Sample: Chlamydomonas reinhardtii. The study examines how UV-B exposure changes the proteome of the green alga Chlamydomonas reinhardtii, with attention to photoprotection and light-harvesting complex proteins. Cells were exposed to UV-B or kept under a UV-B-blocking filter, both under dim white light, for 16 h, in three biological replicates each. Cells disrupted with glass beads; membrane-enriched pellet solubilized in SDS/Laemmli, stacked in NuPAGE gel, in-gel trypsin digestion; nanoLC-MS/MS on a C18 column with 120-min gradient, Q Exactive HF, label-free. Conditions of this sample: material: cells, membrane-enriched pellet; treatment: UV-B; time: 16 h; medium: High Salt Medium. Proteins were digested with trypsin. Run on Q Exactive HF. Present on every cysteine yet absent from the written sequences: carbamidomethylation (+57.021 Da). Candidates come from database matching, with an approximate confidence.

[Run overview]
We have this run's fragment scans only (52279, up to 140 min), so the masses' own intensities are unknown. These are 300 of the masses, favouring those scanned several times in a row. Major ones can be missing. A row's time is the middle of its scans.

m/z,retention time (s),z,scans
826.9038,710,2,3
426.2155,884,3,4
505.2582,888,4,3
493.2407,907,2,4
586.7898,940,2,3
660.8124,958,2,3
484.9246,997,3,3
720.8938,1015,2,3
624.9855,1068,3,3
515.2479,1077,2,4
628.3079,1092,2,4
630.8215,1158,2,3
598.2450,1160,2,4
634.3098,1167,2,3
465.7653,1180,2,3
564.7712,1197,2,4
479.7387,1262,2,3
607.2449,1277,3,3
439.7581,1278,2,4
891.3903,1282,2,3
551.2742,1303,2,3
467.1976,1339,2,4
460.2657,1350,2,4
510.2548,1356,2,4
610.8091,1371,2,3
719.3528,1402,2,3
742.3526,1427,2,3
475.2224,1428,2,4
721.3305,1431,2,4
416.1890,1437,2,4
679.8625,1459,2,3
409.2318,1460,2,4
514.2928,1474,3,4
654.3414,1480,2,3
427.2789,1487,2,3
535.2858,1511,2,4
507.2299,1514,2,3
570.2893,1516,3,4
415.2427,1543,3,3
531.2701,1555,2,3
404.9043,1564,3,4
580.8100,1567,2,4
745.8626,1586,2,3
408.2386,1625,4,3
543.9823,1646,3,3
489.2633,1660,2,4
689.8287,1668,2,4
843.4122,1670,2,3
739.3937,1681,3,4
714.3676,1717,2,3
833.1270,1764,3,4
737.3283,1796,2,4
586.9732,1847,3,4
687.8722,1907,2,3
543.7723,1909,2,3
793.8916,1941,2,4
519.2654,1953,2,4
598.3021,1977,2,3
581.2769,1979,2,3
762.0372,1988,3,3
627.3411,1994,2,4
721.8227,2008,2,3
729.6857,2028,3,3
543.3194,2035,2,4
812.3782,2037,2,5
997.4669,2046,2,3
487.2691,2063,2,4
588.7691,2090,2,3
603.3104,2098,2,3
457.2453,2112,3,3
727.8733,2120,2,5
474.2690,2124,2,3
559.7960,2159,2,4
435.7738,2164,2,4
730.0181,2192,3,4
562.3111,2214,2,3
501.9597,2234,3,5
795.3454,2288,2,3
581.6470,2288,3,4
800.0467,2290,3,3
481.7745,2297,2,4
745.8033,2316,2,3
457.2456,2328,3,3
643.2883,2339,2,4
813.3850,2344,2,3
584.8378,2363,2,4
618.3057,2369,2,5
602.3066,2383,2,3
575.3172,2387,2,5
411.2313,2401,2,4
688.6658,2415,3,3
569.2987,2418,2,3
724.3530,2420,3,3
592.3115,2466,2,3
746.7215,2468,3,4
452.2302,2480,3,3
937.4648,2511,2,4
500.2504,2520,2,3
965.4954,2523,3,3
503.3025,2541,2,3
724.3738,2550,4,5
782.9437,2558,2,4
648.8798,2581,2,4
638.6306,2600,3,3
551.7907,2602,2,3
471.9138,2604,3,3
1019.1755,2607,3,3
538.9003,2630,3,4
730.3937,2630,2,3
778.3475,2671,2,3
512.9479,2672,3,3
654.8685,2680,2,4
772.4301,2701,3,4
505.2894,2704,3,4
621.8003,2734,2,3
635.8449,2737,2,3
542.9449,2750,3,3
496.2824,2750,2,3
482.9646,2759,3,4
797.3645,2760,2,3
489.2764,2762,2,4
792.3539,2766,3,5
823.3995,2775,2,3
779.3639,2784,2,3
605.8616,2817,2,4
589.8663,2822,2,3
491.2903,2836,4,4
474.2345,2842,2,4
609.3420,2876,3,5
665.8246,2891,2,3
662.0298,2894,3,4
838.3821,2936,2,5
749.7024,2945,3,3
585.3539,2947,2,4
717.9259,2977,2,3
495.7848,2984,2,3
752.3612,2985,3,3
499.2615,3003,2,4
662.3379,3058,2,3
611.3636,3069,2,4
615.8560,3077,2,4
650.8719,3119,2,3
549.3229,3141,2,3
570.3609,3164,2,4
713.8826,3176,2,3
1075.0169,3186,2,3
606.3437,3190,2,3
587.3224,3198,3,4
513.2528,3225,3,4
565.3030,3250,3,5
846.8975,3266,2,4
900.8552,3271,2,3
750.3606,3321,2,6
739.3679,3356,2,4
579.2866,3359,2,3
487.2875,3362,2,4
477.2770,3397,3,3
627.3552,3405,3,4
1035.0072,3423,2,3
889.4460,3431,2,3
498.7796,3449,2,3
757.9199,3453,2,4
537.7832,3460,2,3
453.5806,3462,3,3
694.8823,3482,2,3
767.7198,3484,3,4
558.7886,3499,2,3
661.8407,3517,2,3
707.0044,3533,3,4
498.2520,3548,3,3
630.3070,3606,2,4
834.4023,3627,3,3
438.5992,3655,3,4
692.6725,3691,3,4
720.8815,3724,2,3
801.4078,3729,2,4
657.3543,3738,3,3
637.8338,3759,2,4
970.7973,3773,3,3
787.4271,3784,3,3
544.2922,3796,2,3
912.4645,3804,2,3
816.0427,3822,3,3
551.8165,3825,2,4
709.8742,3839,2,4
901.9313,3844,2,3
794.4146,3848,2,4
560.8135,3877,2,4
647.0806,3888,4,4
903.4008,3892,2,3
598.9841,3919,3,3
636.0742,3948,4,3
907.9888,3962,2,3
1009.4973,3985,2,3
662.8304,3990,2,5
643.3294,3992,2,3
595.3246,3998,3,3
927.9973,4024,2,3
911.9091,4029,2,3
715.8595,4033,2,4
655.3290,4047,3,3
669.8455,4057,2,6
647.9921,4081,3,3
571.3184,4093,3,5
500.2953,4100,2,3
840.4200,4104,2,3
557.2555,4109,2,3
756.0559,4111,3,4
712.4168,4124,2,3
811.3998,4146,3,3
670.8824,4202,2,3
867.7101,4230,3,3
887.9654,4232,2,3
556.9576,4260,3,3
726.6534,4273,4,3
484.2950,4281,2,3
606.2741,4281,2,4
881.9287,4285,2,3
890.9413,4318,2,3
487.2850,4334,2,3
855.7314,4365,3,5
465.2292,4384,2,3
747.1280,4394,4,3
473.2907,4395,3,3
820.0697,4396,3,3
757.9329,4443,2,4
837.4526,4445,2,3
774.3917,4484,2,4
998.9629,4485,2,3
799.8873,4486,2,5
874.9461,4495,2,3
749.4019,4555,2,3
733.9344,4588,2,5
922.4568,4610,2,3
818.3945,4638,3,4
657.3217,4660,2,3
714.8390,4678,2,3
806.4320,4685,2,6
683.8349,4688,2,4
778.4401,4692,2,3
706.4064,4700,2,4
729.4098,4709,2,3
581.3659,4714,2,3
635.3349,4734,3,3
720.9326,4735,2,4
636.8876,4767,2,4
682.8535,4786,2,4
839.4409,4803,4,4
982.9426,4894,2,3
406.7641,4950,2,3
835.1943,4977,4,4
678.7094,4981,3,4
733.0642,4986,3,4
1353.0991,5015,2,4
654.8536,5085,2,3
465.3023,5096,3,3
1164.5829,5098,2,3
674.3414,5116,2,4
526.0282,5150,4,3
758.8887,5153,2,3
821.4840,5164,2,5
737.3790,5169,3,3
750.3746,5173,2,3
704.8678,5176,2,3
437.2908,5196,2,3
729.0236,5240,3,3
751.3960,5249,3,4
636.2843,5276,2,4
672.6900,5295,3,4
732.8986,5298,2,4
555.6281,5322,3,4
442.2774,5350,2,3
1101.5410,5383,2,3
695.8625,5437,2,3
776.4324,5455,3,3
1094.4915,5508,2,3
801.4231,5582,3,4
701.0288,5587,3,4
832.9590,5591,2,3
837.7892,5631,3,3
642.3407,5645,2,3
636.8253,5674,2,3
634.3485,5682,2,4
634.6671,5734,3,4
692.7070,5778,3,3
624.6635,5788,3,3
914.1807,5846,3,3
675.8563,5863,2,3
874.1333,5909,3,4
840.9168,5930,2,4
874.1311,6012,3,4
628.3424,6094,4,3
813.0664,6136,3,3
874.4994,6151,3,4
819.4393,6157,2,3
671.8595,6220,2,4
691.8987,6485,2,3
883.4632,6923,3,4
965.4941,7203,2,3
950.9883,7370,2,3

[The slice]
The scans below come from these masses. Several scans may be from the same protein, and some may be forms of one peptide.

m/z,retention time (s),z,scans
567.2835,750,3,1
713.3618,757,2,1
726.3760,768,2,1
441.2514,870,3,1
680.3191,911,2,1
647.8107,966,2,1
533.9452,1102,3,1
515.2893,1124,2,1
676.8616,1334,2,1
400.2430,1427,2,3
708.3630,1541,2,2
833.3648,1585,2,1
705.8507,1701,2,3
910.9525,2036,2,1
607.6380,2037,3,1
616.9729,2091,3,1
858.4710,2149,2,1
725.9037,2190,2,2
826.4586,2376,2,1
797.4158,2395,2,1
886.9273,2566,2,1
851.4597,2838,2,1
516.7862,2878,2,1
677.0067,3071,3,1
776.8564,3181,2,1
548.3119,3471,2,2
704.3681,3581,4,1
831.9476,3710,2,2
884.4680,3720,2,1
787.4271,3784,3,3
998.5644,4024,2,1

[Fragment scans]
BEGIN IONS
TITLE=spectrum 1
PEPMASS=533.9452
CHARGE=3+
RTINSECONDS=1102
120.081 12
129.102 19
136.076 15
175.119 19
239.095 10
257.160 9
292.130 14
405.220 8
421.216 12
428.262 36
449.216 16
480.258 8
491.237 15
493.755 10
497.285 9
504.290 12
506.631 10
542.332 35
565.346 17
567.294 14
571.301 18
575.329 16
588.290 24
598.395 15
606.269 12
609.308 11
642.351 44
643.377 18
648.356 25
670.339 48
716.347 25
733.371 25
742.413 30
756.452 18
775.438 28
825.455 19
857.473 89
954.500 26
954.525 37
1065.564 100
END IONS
Interpretation: KVLDDALEQCPGVR [good]
Annotation: 175.119 (y1) | 257.160 (y2-17) | 428.262 (y4) | 571.301 (b5) | 588.290 (y5) | 642.351 (b6) | 716.347 (y6)

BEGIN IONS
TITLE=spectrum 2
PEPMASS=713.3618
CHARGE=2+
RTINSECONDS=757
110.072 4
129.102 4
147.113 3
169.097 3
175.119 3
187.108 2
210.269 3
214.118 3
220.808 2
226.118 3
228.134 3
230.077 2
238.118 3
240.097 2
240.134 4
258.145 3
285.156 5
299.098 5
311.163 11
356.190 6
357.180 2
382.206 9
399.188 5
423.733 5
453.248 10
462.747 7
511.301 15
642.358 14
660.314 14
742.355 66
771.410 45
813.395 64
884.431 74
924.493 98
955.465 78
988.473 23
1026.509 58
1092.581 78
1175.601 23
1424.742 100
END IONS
Interpretation: SVAAAAAAAGGGGGGAGPR [good]
Annotation: 169.097 (b2-18) | 175.119 (y1) | 187.108 (b2) | 214.118 (internal AAA) | 226.118 (internal AGP) | 240.134 (b3-18) | 258.145 (b3) | 285.156 (internal AAAA) | 382.206 (b5-18) | 453.248 (b6-18) | 742.355 (y10) | 813.395 (y11) | 884.431 (y12) | 955.465 (y13) | 1026.509 (b15)

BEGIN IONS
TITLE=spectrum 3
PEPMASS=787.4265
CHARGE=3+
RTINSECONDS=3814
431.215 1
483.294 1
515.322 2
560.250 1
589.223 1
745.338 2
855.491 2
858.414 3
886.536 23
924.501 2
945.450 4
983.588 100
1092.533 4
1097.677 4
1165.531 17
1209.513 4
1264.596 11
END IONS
Interpretation: unknown

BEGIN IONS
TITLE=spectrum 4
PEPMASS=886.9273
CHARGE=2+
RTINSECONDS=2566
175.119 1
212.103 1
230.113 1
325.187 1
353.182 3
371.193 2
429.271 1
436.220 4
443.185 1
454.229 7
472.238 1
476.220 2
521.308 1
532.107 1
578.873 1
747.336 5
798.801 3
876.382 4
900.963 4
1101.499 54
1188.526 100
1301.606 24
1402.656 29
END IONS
Interpretation: ELQTISPQEAAEWDR [firm]
Annotation: 175.119 (y1) | 212.103 (internal QT-18) | 230.113 (internal QT) | 353.182 (b3-18) | 371.193 (b3) | 454.229 (b4-18) | 472.238 (b4) | 476.220 (y3) | 747.336 (y6) | 876.382 (y7) | 1101.499 (y9) | 1188.526 (y10) | 1301.606 (y11) | 1402.656 (y12)

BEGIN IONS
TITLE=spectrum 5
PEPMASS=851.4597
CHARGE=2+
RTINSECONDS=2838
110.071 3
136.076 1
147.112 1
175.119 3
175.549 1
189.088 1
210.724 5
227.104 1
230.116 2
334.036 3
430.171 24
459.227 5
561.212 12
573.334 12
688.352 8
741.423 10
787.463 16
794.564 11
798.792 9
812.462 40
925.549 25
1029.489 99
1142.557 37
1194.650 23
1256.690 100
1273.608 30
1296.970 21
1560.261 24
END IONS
Interpretation: STVGTPAYIAPEVLQR [good]
Annotation: 136.076 (Y immonium) | 175.119 (y1) | 189.088 (b2) | 741.423 (y6) | 812.462 (y7) | 925.549 (y8) | 1256.690 (y11)

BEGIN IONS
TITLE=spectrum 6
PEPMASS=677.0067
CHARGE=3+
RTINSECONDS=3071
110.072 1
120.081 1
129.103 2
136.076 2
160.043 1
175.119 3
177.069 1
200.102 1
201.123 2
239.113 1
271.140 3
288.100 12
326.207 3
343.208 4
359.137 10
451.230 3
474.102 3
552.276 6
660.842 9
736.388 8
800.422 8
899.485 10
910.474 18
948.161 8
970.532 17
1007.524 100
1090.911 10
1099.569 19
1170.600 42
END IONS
Interpretation: AAQAAMESVAEAVEEAKPAR [good]
Annotation: 175.119 (y1) | 271.140 (b3) | 343.208 (y3) | 800.422 (y7) | 899.485 (y8) | 970.532 (y9) | 1099.569 (y10) | 1170.600 (y11)

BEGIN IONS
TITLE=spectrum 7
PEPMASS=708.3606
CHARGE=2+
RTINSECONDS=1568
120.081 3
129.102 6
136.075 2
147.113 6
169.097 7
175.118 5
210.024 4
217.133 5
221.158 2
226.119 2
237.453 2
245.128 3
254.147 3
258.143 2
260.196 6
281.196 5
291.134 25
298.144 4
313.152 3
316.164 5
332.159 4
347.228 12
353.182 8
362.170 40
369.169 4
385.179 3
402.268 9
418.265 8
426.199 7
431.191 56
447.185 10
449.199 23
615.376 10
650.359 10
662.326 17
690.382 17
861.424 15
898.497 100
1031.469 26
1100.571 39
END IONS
Interpretation: APFSDPEAQAALAK [good]
Annotation: 120.081 (F immonium) | 129.102 (y1-18) | 147.113 (y1) | 169.097 (b2) | 316.164 (b3) | 332.159 (internal PFS) | 402.268 (y4) | 426.199 (internal PEAQ) | 447.185 (internal PFSD) | 898.497 (y9)

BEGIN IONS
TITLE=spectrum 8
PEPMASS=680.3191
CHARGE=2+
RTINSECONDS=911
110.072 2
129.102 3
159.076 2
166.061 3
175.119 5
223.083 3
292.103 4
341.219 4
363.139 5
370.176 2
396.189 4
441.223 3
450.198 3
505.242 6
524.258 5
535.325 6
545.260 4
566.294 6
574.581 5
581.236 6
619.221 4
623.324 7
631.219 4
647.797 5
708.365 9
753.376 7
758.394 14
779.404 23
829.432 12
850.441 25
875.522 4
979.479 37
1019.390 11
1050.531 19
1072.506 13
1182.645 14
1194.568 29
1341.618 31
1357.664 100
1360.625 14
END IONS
Interpretation: [Formyl]-HGSAEAAAAVYER [good]
Annotation: 110.072 (H immonium) | 166.061 (b1) | 175.119 (y1) | 223.083 (b2) | 292.103 (b3-18) | 363.139 (b4-18) | 450.198 (y3-17) | 566.294 (y4) | 581.236 (b6) | 708.365 (y6) | 779.404 (y7) | 850.441 (y8) | 979.479 (y9) | 1050.531 (y10) | 1194.568 (y12)

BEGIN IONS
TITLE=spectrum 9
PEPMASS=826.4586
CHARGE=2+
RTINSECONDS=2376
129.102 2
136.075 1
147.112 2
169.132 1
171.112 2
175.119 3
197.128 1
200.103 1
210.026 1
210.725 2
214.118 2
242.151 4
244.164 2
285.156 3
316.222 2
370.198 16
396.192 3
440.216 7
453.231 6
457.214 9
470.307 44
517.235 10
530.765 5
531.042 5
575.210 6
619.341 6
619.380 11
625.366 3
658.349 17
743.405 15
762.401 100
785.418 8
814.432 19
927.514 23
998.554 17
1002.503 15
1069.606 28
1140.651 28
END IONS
Interpretation: AVAAAQAAALASADPVVR [firm]
Annotation: 169.132 (internal PV-28) | 171.112 (b2) | 175.119 (y1) | 197.128 (internal PV) | 200.103 (internal AQ) | 214.118 (internal AAA) | 242.151 (b3) | 470.307 (y4) | 743.405 (y7) | 814.432 (y8) | 927.514 (y9) | 998.554 (y10) | 1069.606 (y11) | 1140.651 (y12)

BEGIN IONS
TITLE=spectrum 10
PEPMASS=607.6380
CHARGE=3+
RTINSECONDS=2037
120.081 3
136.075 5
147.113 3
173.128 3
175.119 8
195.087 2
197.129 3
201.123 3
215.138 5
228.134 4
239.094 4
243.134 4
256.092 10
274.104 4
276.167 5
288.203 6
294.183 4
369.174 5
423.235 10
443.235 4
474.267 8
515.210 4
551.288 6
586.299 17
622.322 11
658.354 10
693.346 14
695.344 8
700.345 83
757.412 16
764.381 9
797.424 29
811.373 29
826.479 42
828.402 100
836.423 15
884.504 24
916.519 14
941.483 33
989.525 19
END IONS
Interpretation: IEDLSAQTQAAAAEQFK [good]
Annotation: 120.081 (F immonium) | 147.113 (y1) | 215.138 (a2) | 243.134 (b2) | 294.183 (y2) | 551.288 (y4) | 622.322 (y5) | 693.346 (y6) | 764.381 (y7)

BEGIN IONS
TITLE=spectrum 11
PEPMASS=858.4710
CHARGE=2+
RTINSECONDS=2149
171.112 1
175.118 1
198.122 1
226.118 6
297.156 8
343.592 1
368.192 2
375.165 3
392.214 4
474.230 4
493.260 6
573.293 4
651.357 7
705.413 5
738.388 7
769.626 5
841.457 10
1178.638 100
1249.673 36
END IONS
Interpretation: AVAPQAPYNVVITGSTK [good]
Annotation: 171.112 (b2) | 198.122 (internal PQ-28) | 226.118 (internal PQ) | 297.156 (internal APQ) | 368.192 (internal APQA) | 375.165 (internal PYN) | 392.214 (y4) | 474.230 (internal PYNV) | 493.260 (y5) | 705.413 (y7) | 1178.638 (y11) | 1249.673 (y12)

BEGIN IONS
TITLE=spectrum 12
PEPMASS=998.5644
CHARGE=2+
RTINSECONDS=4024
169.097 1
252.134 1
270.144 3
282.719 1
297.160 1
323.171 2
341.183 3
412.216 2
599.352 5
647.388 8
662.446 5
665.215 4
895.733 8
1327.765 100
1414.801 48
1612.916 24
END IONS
Interpretation: AVPATAASPLTGALQPVYIR [tentative]
Annotation: 169.097 (internal PA) | 252.134 (internal PAT-18) | 270.144 (internal PAT) | 341.183 (internal PATA) | 412.216 (internal PATAA) | 647.388 (y5) | 1327.765 (y12) | 1414.801 (y13)

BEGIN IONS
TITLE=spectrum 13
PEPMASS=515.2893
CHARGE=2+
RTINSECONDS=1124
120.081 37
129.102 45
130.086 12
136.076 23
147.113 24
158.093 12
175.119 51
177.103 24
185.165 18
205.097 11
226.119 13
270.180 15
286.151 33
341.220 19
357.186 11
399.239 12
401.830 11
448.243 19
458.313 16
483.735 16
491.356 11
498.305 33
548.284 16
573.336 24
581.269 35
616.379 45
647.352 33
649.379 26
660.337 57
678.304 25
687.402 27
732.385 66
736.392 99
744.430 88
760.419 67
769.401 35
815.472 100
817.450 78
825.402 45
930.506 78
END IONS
Interpretation: VDAGASAGLLR [firm]
Annotation: 158.093 (y1-17) | 175.119 (y1) | 399.239 (y9-18(2+)) | 458.313 (y4) | 616.379 (y6) | 687.402 (y7) | 744.430 (y8) | 815.472 (y9) | 930.506 (y10)

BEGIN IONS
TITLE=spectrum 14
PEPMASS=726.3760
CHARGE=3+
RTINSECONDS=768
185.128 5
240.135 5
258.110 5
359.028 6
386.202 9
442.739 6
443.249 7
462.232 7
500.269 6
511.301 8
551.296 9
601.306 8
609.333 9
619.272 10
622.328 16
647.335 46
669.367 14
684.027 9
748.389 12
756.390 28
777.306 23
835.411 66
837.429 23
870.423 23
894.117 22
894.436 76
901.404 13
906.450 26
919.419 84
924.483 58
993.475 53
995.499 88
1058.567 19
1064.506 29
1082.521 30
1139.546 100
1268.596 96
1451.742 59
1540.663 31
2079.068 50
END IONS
Interpretation: EKQPVLAASTSASASTPAASSSK as its M+1 isotope [good]
Annotation: 240.135 (b2-18) | 386.202 (b3) | 647.335 (y7) | 748.389 (y8) | 756.390 (b16-18(2+)) | 835.411 (y9) | 906.450 (y10) | 993.475 (y11) | 1064.506 (y12)

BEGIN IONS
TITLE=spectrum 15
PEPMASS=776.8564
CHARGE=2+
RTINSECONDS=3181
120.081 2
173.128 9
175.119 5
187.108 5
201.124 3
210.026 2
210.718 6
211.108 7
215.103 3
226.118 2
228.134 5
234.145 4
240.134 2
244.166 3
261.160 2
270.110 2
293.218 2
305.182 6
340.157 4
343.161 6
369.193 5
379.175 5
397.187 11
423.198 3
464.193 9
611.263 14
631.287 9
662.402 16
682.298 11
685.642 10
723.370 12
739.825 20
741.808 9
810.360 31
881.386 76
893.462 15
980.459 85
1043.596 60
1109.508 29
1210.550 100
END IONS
Interpretation: DVQTEVAQAFCER [firm]
Annotation: 120.081 (F immonium) | 175.119 (y1) | 187.108 (a2) | 215.103 (b2) | 228.134 (internal VQ) | 343.161 (b3) | 464.193 (y3) | 611.263 (y4) | 682.298 (y5) | 810.360 (y6) | 881.386 (y7) | 980.459 (y8) | 1109.508 (y9) | 1210.550 (y10)

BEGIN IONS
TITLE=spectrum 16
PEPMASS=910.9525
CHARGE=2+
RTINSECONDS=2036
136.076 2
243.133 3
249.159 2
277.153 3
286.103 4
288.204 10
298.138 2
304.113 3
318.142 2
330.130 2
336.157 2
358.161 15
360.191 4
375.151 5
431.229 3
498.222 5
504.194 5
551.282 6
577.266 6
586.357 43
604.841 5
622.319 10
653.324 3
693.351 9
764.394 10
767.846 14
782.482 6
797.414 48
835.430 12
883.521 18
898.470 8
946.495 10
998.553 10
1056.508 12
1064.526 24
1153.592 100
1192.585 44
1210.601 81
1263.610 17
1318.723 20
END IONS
The same neutral mass as scan 10, in a different charge state and at about the same time. Shared peaks include scan 10's b2, y4, y5, y6 and y7.
Interpretation: IEDLSAQTQAAAAEQFK [firm]
Annotation: 243.133 (b2) | 277.153 (y2-17) | 358.161 (b3) | 551.282 (y4) | 622.319 (y5) | 693.351 (y6) | 764.394 (y7) | 835.430 (y8) | 1064.526 (y10) | 1192.585 (y11) | 1263.610 (y12)

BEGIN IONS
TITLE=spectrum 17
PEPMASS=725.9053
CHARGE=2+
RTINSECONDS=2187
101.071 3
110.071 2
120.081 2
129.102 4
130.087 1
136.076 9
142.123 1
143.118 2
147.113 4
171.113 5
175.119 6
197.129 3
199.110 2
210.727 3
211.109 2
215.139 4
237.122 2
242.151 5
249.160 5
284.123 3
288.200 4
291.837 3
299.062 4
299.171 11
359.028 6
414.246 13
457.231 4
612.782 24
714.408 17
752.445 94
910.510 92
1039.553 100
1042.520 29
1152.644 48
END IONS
Interpretation: GLQLEGTPLQPAAR [firm]
Annotation: 101.071 (Q immonium) | 143.118 (a2) | 171.113 (b2) | 175.119 (y1) | 242.151 (internal LQ) | 299.171 (b3) | 414.246 (y4) | 752.445 (y7) | 910.510 (y9) | 1039.553 (y10) | 1152.644 (y11)

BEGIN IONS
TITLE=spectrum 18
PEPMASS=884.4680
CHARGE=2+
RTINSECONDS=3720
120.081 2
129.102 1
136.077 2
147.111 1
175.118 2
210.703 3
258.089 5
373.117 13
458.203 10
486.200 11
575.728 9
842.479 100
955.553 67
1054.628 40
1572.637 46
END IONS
Interpretation: VEPCDIVLPVPTVSSR [good]
Annotation: 175.118 (y1) | 258.089 (internal PC) | 373.117 (internal PCD) | 458.203 (a4) | 486.200 (b4) | 955.553 (y9) | 1054.628 (y10)

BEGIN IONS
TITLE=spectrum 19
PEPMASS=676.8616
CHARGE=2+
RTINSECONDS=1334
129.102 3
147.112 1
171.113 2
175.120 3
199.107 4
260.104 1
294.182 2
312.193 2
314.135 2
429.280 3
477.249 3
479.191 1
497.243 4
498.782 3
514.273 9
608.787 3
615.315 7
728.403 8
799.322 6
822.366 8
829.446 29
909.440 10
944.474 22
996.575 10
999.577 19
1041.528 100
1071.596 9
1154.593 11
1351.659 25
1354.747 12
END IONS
Interpretation: TPLPDTLTPNQR [firm]
Annotation: 171.113 (a2) | 175.120 (y1) | 199.107 (b2) | 294.182 (b3-18) | 312.193 (b3) | 314.135 (internal PDT) | 497.243 (y4-17) | 514.273 (y4) | 615.315 (y5) | 728.403 (y6) | 829.446 (y7) | 944.474 (y8) | 1041.528 (y9)

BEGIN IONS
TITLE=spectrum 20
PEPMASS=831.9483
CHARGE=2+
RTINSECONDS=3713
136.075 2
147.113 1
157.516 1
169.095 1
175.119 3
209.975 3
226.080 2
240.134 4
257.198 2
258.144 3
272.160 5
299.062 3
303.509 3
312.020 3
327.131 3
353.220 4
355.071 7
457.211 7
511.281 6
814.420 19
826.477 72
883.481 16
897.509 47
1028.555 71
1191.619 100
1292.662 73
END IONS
Interpretation: VGTLTYMAPEVLVNR [firm]
Annotation: 136.075 (Y immonium) | 175.119 (y1) | 240.134 (b3-18) | 258.144 (b3) | 272.160 (internal GTL) | 353.220 (b4-18) | 826.477 (y7) | 897.509 (y8) | 1028.555 (y9) | 1191.619 (y10) | 1292.662 (y11)

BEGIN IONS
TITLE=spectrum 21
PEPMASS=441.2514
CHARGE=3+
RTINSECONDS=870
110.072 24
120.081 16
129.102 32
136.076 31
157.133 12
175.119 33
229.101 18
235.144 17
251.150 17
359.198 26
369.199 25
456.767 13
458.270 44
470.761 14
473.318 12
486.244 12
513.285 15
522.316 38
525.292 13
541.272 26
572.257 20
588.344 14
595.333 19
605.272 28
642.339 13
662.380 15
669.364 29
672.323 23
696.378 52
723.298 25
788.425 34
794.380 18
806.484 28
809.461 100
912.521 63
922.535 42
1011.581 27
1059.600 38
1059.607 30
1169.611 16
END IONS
Interpretation: YVHLLTHVSPR [firm]
Annotation: 110.072 (H immonium) | 136.076 (Y immonium) | 175.119 (y1) | 235.144 (a2) | 251.150 (internal HL) | 359.198 (y3) | 458.270 (y4) | 513.285 (b4) | 595.333 (y5) | 696.378 (y6) | 809.461 (y7) | 922.535 (y8) | 1059.607 (y9)

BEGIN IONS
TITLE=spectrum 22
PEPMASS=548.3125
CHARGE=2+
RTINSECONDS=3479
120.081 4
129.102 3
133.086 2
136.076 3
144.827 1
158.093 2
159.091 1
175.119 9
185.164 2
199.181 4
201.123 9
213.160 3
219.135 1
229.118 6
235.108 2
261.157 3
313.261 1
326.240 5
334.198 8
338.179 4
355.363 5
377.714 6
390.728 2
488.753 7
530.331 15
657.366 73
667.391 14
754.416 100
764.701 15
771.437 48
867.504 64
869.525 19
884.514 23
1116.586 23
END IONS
Interpretation: DLISHLLER [firm]
Annotation: 158.093 (y1-17) | 175.119 (y1) | 201.123 (a2) | 229.118 (b2) | 334.198 (y5(2+)) | 338.179 (internal ISH) | 377.714 (y6(2+)) | 530.331 (y4) | 667.391 (y5) | 754.416 (y6) | 867.504 (y7)

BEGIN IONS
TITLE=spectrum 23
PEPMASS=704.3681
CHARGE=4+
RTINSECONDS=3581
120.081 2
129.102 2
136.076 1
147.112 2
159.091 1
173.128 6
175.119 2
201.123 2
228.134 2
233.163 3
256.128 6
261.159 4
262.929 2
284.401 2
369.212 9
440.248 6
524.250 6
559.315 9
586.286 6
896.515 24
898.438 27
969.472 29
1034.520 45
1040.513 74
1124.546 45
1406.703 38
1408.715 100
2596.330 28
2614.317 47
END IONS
Interpretation: no confident match

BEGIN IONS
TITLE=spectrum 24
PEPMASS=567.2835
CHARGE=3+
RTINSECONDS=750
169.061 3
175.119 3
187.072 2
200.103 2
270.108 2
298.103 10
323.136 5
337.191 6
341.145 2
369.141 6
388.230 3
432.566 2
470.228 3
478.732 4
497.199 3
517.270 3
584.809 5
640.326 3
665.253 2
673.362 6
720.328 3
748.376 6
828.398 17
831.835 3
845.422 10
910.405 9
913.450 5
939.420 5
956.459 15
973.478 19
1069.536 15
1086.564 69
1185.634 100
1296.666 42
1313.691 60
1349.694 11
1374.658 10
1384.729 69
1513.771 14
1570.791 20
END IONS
Interpretation: EGEAQVIQGDREVNR [firm]
Annotation: 169.061 (b2-18) | 175.119 (y1) | 187.072 (b2) | 200.103 (internal AQ) | 298.103 (b3-18) | 337.191 (y5(2+)) | 369.141 (b4-18) | 388.230 (y3) | 478.732 (y8-17(2+)) | 497.199 (b5-18) | 517.270 (y4) | 584.809 (y10-17(2+)) | 828.398 (y7-17) | 845.422 (y7) | 956.459 (y8-17) | 973.478 (y8) | 1069.536 (y9-17) | 1086.564 (y9) | 1185.634 (y10) | 1296.666 (y11-17) | 1313.691 (y11) | 1384.729 (y12) | 1513.771 (y13) | 1570.791 (y14)

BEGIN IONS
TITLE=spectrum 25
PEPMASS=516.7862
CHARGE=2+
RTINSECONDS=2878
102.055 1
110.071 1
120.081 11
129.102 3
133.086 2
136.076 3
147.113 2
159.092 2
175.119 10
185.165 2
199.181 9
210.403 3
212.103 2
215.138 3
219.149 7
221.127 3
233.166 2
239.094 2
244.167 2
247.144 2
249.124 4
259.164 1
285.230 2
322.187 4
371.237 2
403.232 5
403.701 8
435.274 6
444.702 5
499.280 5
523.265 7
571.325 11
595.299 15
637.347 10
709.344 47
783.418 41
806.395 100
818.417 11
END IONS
Interpretation: LLPNCLFR [firm]
Annotation: 120.081 (F immonium) | 175.119 (y1) | 199.181 (a2) | 212.103 (internal PN) | 322.187 (y2) | 403.701 (y6(2+)) | 435.274 (y3) | 595.299 (y4) | 709.344 (y5) | 806.395 (y6)

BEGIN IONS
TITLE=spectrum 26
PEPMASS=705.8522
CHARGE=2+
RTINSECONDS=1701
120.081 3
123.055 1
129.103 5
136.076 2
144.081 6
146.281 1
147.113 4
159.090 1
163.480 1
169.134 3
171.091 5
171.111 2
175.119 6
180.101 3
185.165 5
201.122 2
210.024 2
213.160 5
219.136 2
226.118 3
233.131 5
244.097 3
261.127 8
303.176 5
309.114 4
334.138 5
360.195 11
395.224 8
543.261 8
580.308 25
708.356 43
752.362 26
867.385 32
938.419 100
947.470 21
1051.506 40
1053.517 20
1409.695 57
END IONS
Interpretation: VLM[Oxidation]LADGN[Deamidated]GQFTK [firm]
Annotation: 120.081 (F immonium) | 129.103 (y1-18) | 147.113 (y1) | 185.165 (a2) | 213.160 (b2) | 233.131 (internal LM[Oxidation]-28) | 261.127 (internal LM[Oxidation]) | 360.195 (b3) | 395.224 (y3) | 580.308 (y5) | 752.362 (y7) | 867.385 (y8) | 938.419 (y9) | 1051.506 (y10)

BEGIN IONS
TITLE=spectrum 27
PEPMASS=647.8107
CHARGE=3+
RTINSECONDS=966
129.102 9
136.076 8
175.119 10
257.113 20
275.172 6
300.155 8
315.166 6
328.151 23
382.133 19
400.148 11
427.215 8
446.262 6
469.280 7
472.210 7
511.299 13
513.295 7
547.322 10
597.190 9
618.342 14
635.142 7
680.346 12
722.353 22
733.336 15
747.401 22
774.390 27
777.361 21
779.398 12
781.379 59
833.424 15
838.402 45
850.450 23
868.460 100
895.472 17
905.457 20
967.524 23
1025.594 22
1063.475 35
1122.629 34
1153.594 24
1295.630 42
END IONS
Interpretation: no reliable match

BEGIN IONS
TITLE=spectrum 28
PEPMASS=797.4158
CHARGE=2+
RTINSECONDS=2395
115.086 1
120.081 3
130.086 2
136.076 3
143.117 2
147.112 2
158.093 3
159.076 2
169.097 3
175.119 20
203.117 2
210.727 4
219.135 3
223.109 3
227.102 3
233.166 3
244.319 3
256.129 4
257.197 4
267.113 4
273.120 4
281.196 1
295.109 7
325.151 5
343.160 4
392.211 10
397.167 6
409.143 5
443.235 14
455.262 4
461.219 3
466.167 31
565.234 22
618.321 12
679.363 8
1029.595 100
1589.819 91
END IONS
Interpretation: [Formyl]-DQHGVPLINTVTGSK [speculative]
Annotation: 130.086 (y1-17) | 147.112 (y1) | 159.076 (internal TG) | 392.211 (y4) | 409.143 (b3) | 466.167 (b4) | 565.234 (b5) | 1029.595 (y10)

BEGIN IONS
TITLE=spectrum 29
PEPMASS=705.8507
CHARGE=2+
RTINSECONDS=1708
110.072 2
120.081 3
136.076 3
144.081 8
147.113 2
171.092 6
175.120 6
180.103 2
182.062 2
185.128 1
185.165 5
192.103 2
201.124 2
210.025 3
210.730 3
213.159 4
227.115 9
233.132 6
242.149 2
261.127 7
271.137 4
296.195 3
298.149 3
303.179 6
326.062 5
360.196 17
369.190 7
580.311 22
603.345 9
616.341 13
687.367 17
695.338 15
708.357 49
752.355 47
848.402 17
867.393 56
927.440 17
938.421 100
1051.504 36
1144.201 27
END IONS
The same precursor as scan 26 and at about the same time. Recurring here: scan 26's b2, b3, y1, y5, y7, y9 and y10.
Interpretation: VLM[Oxidation]LADGN[Deamidated]GQFTK [firm]
Annotation: 120.081 (F immonium) | 147.113 (y1) | 185.128 (internal LA) | 185.165 (a2) | 213.159 (b2) | 233.132 (internal LM[Oxidation]-28) | 261.127 (internal LM[Oxidation]) | 296.195 (b3-64) | 360.196 (b3) | 580.311 (y5) | 695.338 (y6) | 752.355 (y7) | 938.421 (y9) | 1051.504 (y10)

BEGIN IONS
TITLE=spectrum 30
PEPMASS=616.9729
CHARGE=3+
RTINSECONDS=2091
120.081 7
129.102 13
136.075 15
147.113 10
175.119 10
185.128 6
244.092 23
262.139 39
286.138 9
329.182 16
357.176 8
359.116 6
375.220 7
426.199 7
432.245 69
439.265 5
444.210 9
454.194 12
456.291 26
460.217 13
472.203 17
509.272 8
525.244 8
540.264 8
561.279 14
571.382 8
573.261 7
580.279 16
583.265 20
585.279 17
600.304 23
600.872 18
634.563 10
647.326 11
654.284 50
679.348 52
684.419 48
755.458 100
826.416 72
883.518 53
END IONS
Interpretation: THQSAELQQFVQNYR [good]
Annotation: 120.081 (F immonium) | 136.075 (Y immonium) | 175.119 (y1) | 525.244 (b5) | 580.279 (y4) | 654.284 (b6) | 679.348 (y5) | 826.416 (y6)

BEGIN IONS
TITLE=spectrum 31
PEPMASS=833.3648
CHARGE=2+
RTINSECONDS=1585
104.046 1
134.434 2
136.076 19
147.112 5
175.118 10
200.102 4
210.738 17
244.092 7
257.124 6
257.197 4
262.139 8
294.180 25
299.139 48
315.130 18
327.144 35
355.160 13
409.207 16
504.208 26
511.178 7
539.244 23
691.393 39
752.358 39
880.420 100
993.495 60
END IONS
Interpretation: YYGCELGAQTNFDK [good]
Annotation: 136.076 (Y immonium) | 147.112 (y1) | 200.102 (internal AQ) | 257.124 (internal GAQ) | 262.139 (y2) | 299.139 (a2) | 409.207 (y3) | 752.358 (y6) | 880.420 (y8) | 993.495 (y9)

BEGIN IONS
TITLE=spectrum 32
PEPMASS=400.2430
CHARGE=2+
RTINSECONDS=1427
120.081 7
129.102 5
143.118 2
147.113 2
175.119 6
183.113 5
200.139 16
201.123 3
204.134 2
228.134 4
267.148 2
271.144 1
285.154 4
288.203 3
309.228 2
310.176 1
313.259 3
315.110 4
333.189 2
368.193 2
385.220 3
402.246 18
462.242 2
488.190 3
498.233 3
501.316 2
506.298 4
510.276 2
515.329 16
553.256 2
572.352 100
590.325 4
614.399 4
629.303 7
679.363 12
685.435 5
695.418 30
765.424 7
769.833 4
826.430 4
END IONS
Interpretation: NLGLNIR [firm]
Annotation: 175.119 (y1) | 200.139 (a2) | 228.134 (b2) | 267.148 (b3-18) | 285.154 (b3) | 288.203 (y2) | 385.220 (y3-17) | 402.246 (y3) | 515.329 (y4) | 572.352 (y5) | 685.435 (y6)

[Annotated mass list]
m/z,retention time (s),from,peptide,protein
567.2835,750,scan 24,EGEAQVIQGDREVNR,cGMP-dependent protein kinase (A8JDQ7)
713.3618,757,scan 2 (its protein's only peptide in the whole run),SVAAAAAAAGGGGGGAGPR,Uncharacterized protein (A0A2K3D4Y8) (rests on one peptide)
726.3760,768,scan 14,EKQPVLAASTSASASTPAASSSK as its M+1 isotope,Methyl-accepting transducer domain-containing protein (A0A2K3DK43)
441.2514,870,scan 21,YVHLLTHVSPR,Suppressor of forked domain-containing protein (A0A2K3CUA0)
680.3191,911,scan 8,[Formyl]-HGSAEAAAAVYER,Suppressor of forked domain-containing protein (A0A2K3CUA0)
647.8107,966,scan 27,unlabelled,-
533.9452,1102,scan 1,KVLDDALEQCPGVR,Suppressor of forked domain-containing protein (A0A2K3CUA0)
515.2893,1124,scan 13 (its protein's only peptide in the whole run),VDAGASAGLLR,Conserved oligomeric Golgi complex subunit 8 (A0A2K3DAF0) (rests on one peptide)
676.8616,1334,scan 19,TPLPDTLTPNQR,BAP29/BAP31 transmembrane domain-containing protein (A0A2K3E5Z9)
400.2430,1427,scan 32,NLGLNIR,Uncharacterized protein (A8JCS8)
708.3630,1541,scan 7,APFSDPEAQAALAK,Methyl-accepting transducer domain-containing protein (A0A2K3DK43)
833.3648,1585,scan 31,YYGCELGAQTNFDK,EIF5Bbp
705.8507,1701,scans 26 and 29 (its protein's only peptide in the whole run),VLM[Oxidation]LADGN[Deamidated]GQFTK,Glutaredoxin-dependent peroxiredoxin (A8HPG8) (rests on one peptide)
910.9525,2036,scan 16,IEDLSAQTQAAAAEQFK,NAC-A/B domain-containing protein (A0A2K3CWF7)
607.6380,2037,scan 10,IEDLSAQTQAAAAEQFK,NAC-A/B domain-containing protein (A0A2K3CWF7)
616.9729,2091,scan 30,THQSAELQQFVQNYR,Protein kinase domain-containing protein (A0A2K3D8P8)
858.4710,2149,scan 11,AVAPQAPYNVVITGSTK,Chlorophyll b reductase (A0A2K3CX48)
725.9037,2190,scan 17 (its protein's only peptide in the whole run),GLQLEGTPLQPAAR,Thiaminase-2/PQQC domain-containing protein (A0A2K3DFF7) (rests on one peptide)
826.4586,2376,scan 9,AVAAAQAAALASADPVVR,EIF5Bbp
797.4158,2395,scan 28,[Formyl]-DQHGVPLINTVTGSK (only a guess),"Small ribosomal subunit protein uS15 N-terminal domain-containing protein (A8IGY1), if the peptide is right"
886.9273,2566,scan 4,ELQTISPQEAAEWDR,cGMP-dependent protein kinase (A8JDQ7)
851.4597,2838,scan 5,STVGTPAYIAPEVLQR,a variant or close relative of Protein kinase domain-containing protein (A0A2K3D8P8)
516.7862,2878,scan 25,LLPNCLFR,3-ketoacyl-CoA synthase (A0A2K3CQF4)
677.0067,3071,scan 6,AAQAAMESVAEAVEEAKPAR,Methyl-accepting transducer domain-containing protein (A0A2K3DK43)
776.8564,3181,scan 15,DVQTEVAQAFCER,YPTC6
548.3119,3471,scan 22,DLISHLLER,cGMP-dependent protein kinase (A8JDQ7)
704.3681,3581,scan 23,unlabelled,-
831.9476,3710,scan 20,VGTLTYMAPEVLVNR,Protein kinase domain-containing protein (A0A2K3D8P8)
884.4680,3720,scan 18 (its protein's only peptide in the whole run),VEPCDIVLPVPTVSSR,Uncharacterized protein (A8IVP1) (rests on one peptide)
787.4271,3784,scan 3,unlabelled,-
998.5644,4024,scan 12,AVPATAASPLTGALQPVYIR (uncertain),"Chlorophyll b reductase (A0A2K3CX48), if the peptide is right"

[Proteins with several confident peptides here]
- Scans 1, 8 and 21: 3 peptides of Suppressor of forked domain-containing protein (CHLRE_16g670300v5, A0A2K3CUA0). These scans cover residues 100-112, 520-530 and 594-607 of its 801 residues.
- Scans 4, 22 and 24: 3 peptides of cGMP-dependent protein kinase (CHLRE_12g493250v5, A8JDQ7). These scans cover residues 238-252, 630-638 and 701-715 of its 720 residues.
- Scans 5, 20 and 30: 3 peptides of Protein kinase domain-containing protein (CHLRE_11g481000v5, A0A2K3D8P8) or of its close relatives.
- Scans 6, 7 and 14: 3 peptides of Methyl-accepting transducer domain-containing protein (CHLRE_07g334900v5, A0A2K3DK43). These scans cover residues 772-791 and 1214-1250 of its 1320 residues.
- Scans 9 and 31: 2 peptides of eIF5Bbm (EIF5Bbp, D5LAU2). These scans cover residues 56-69 and 295-312 of its 467 residues.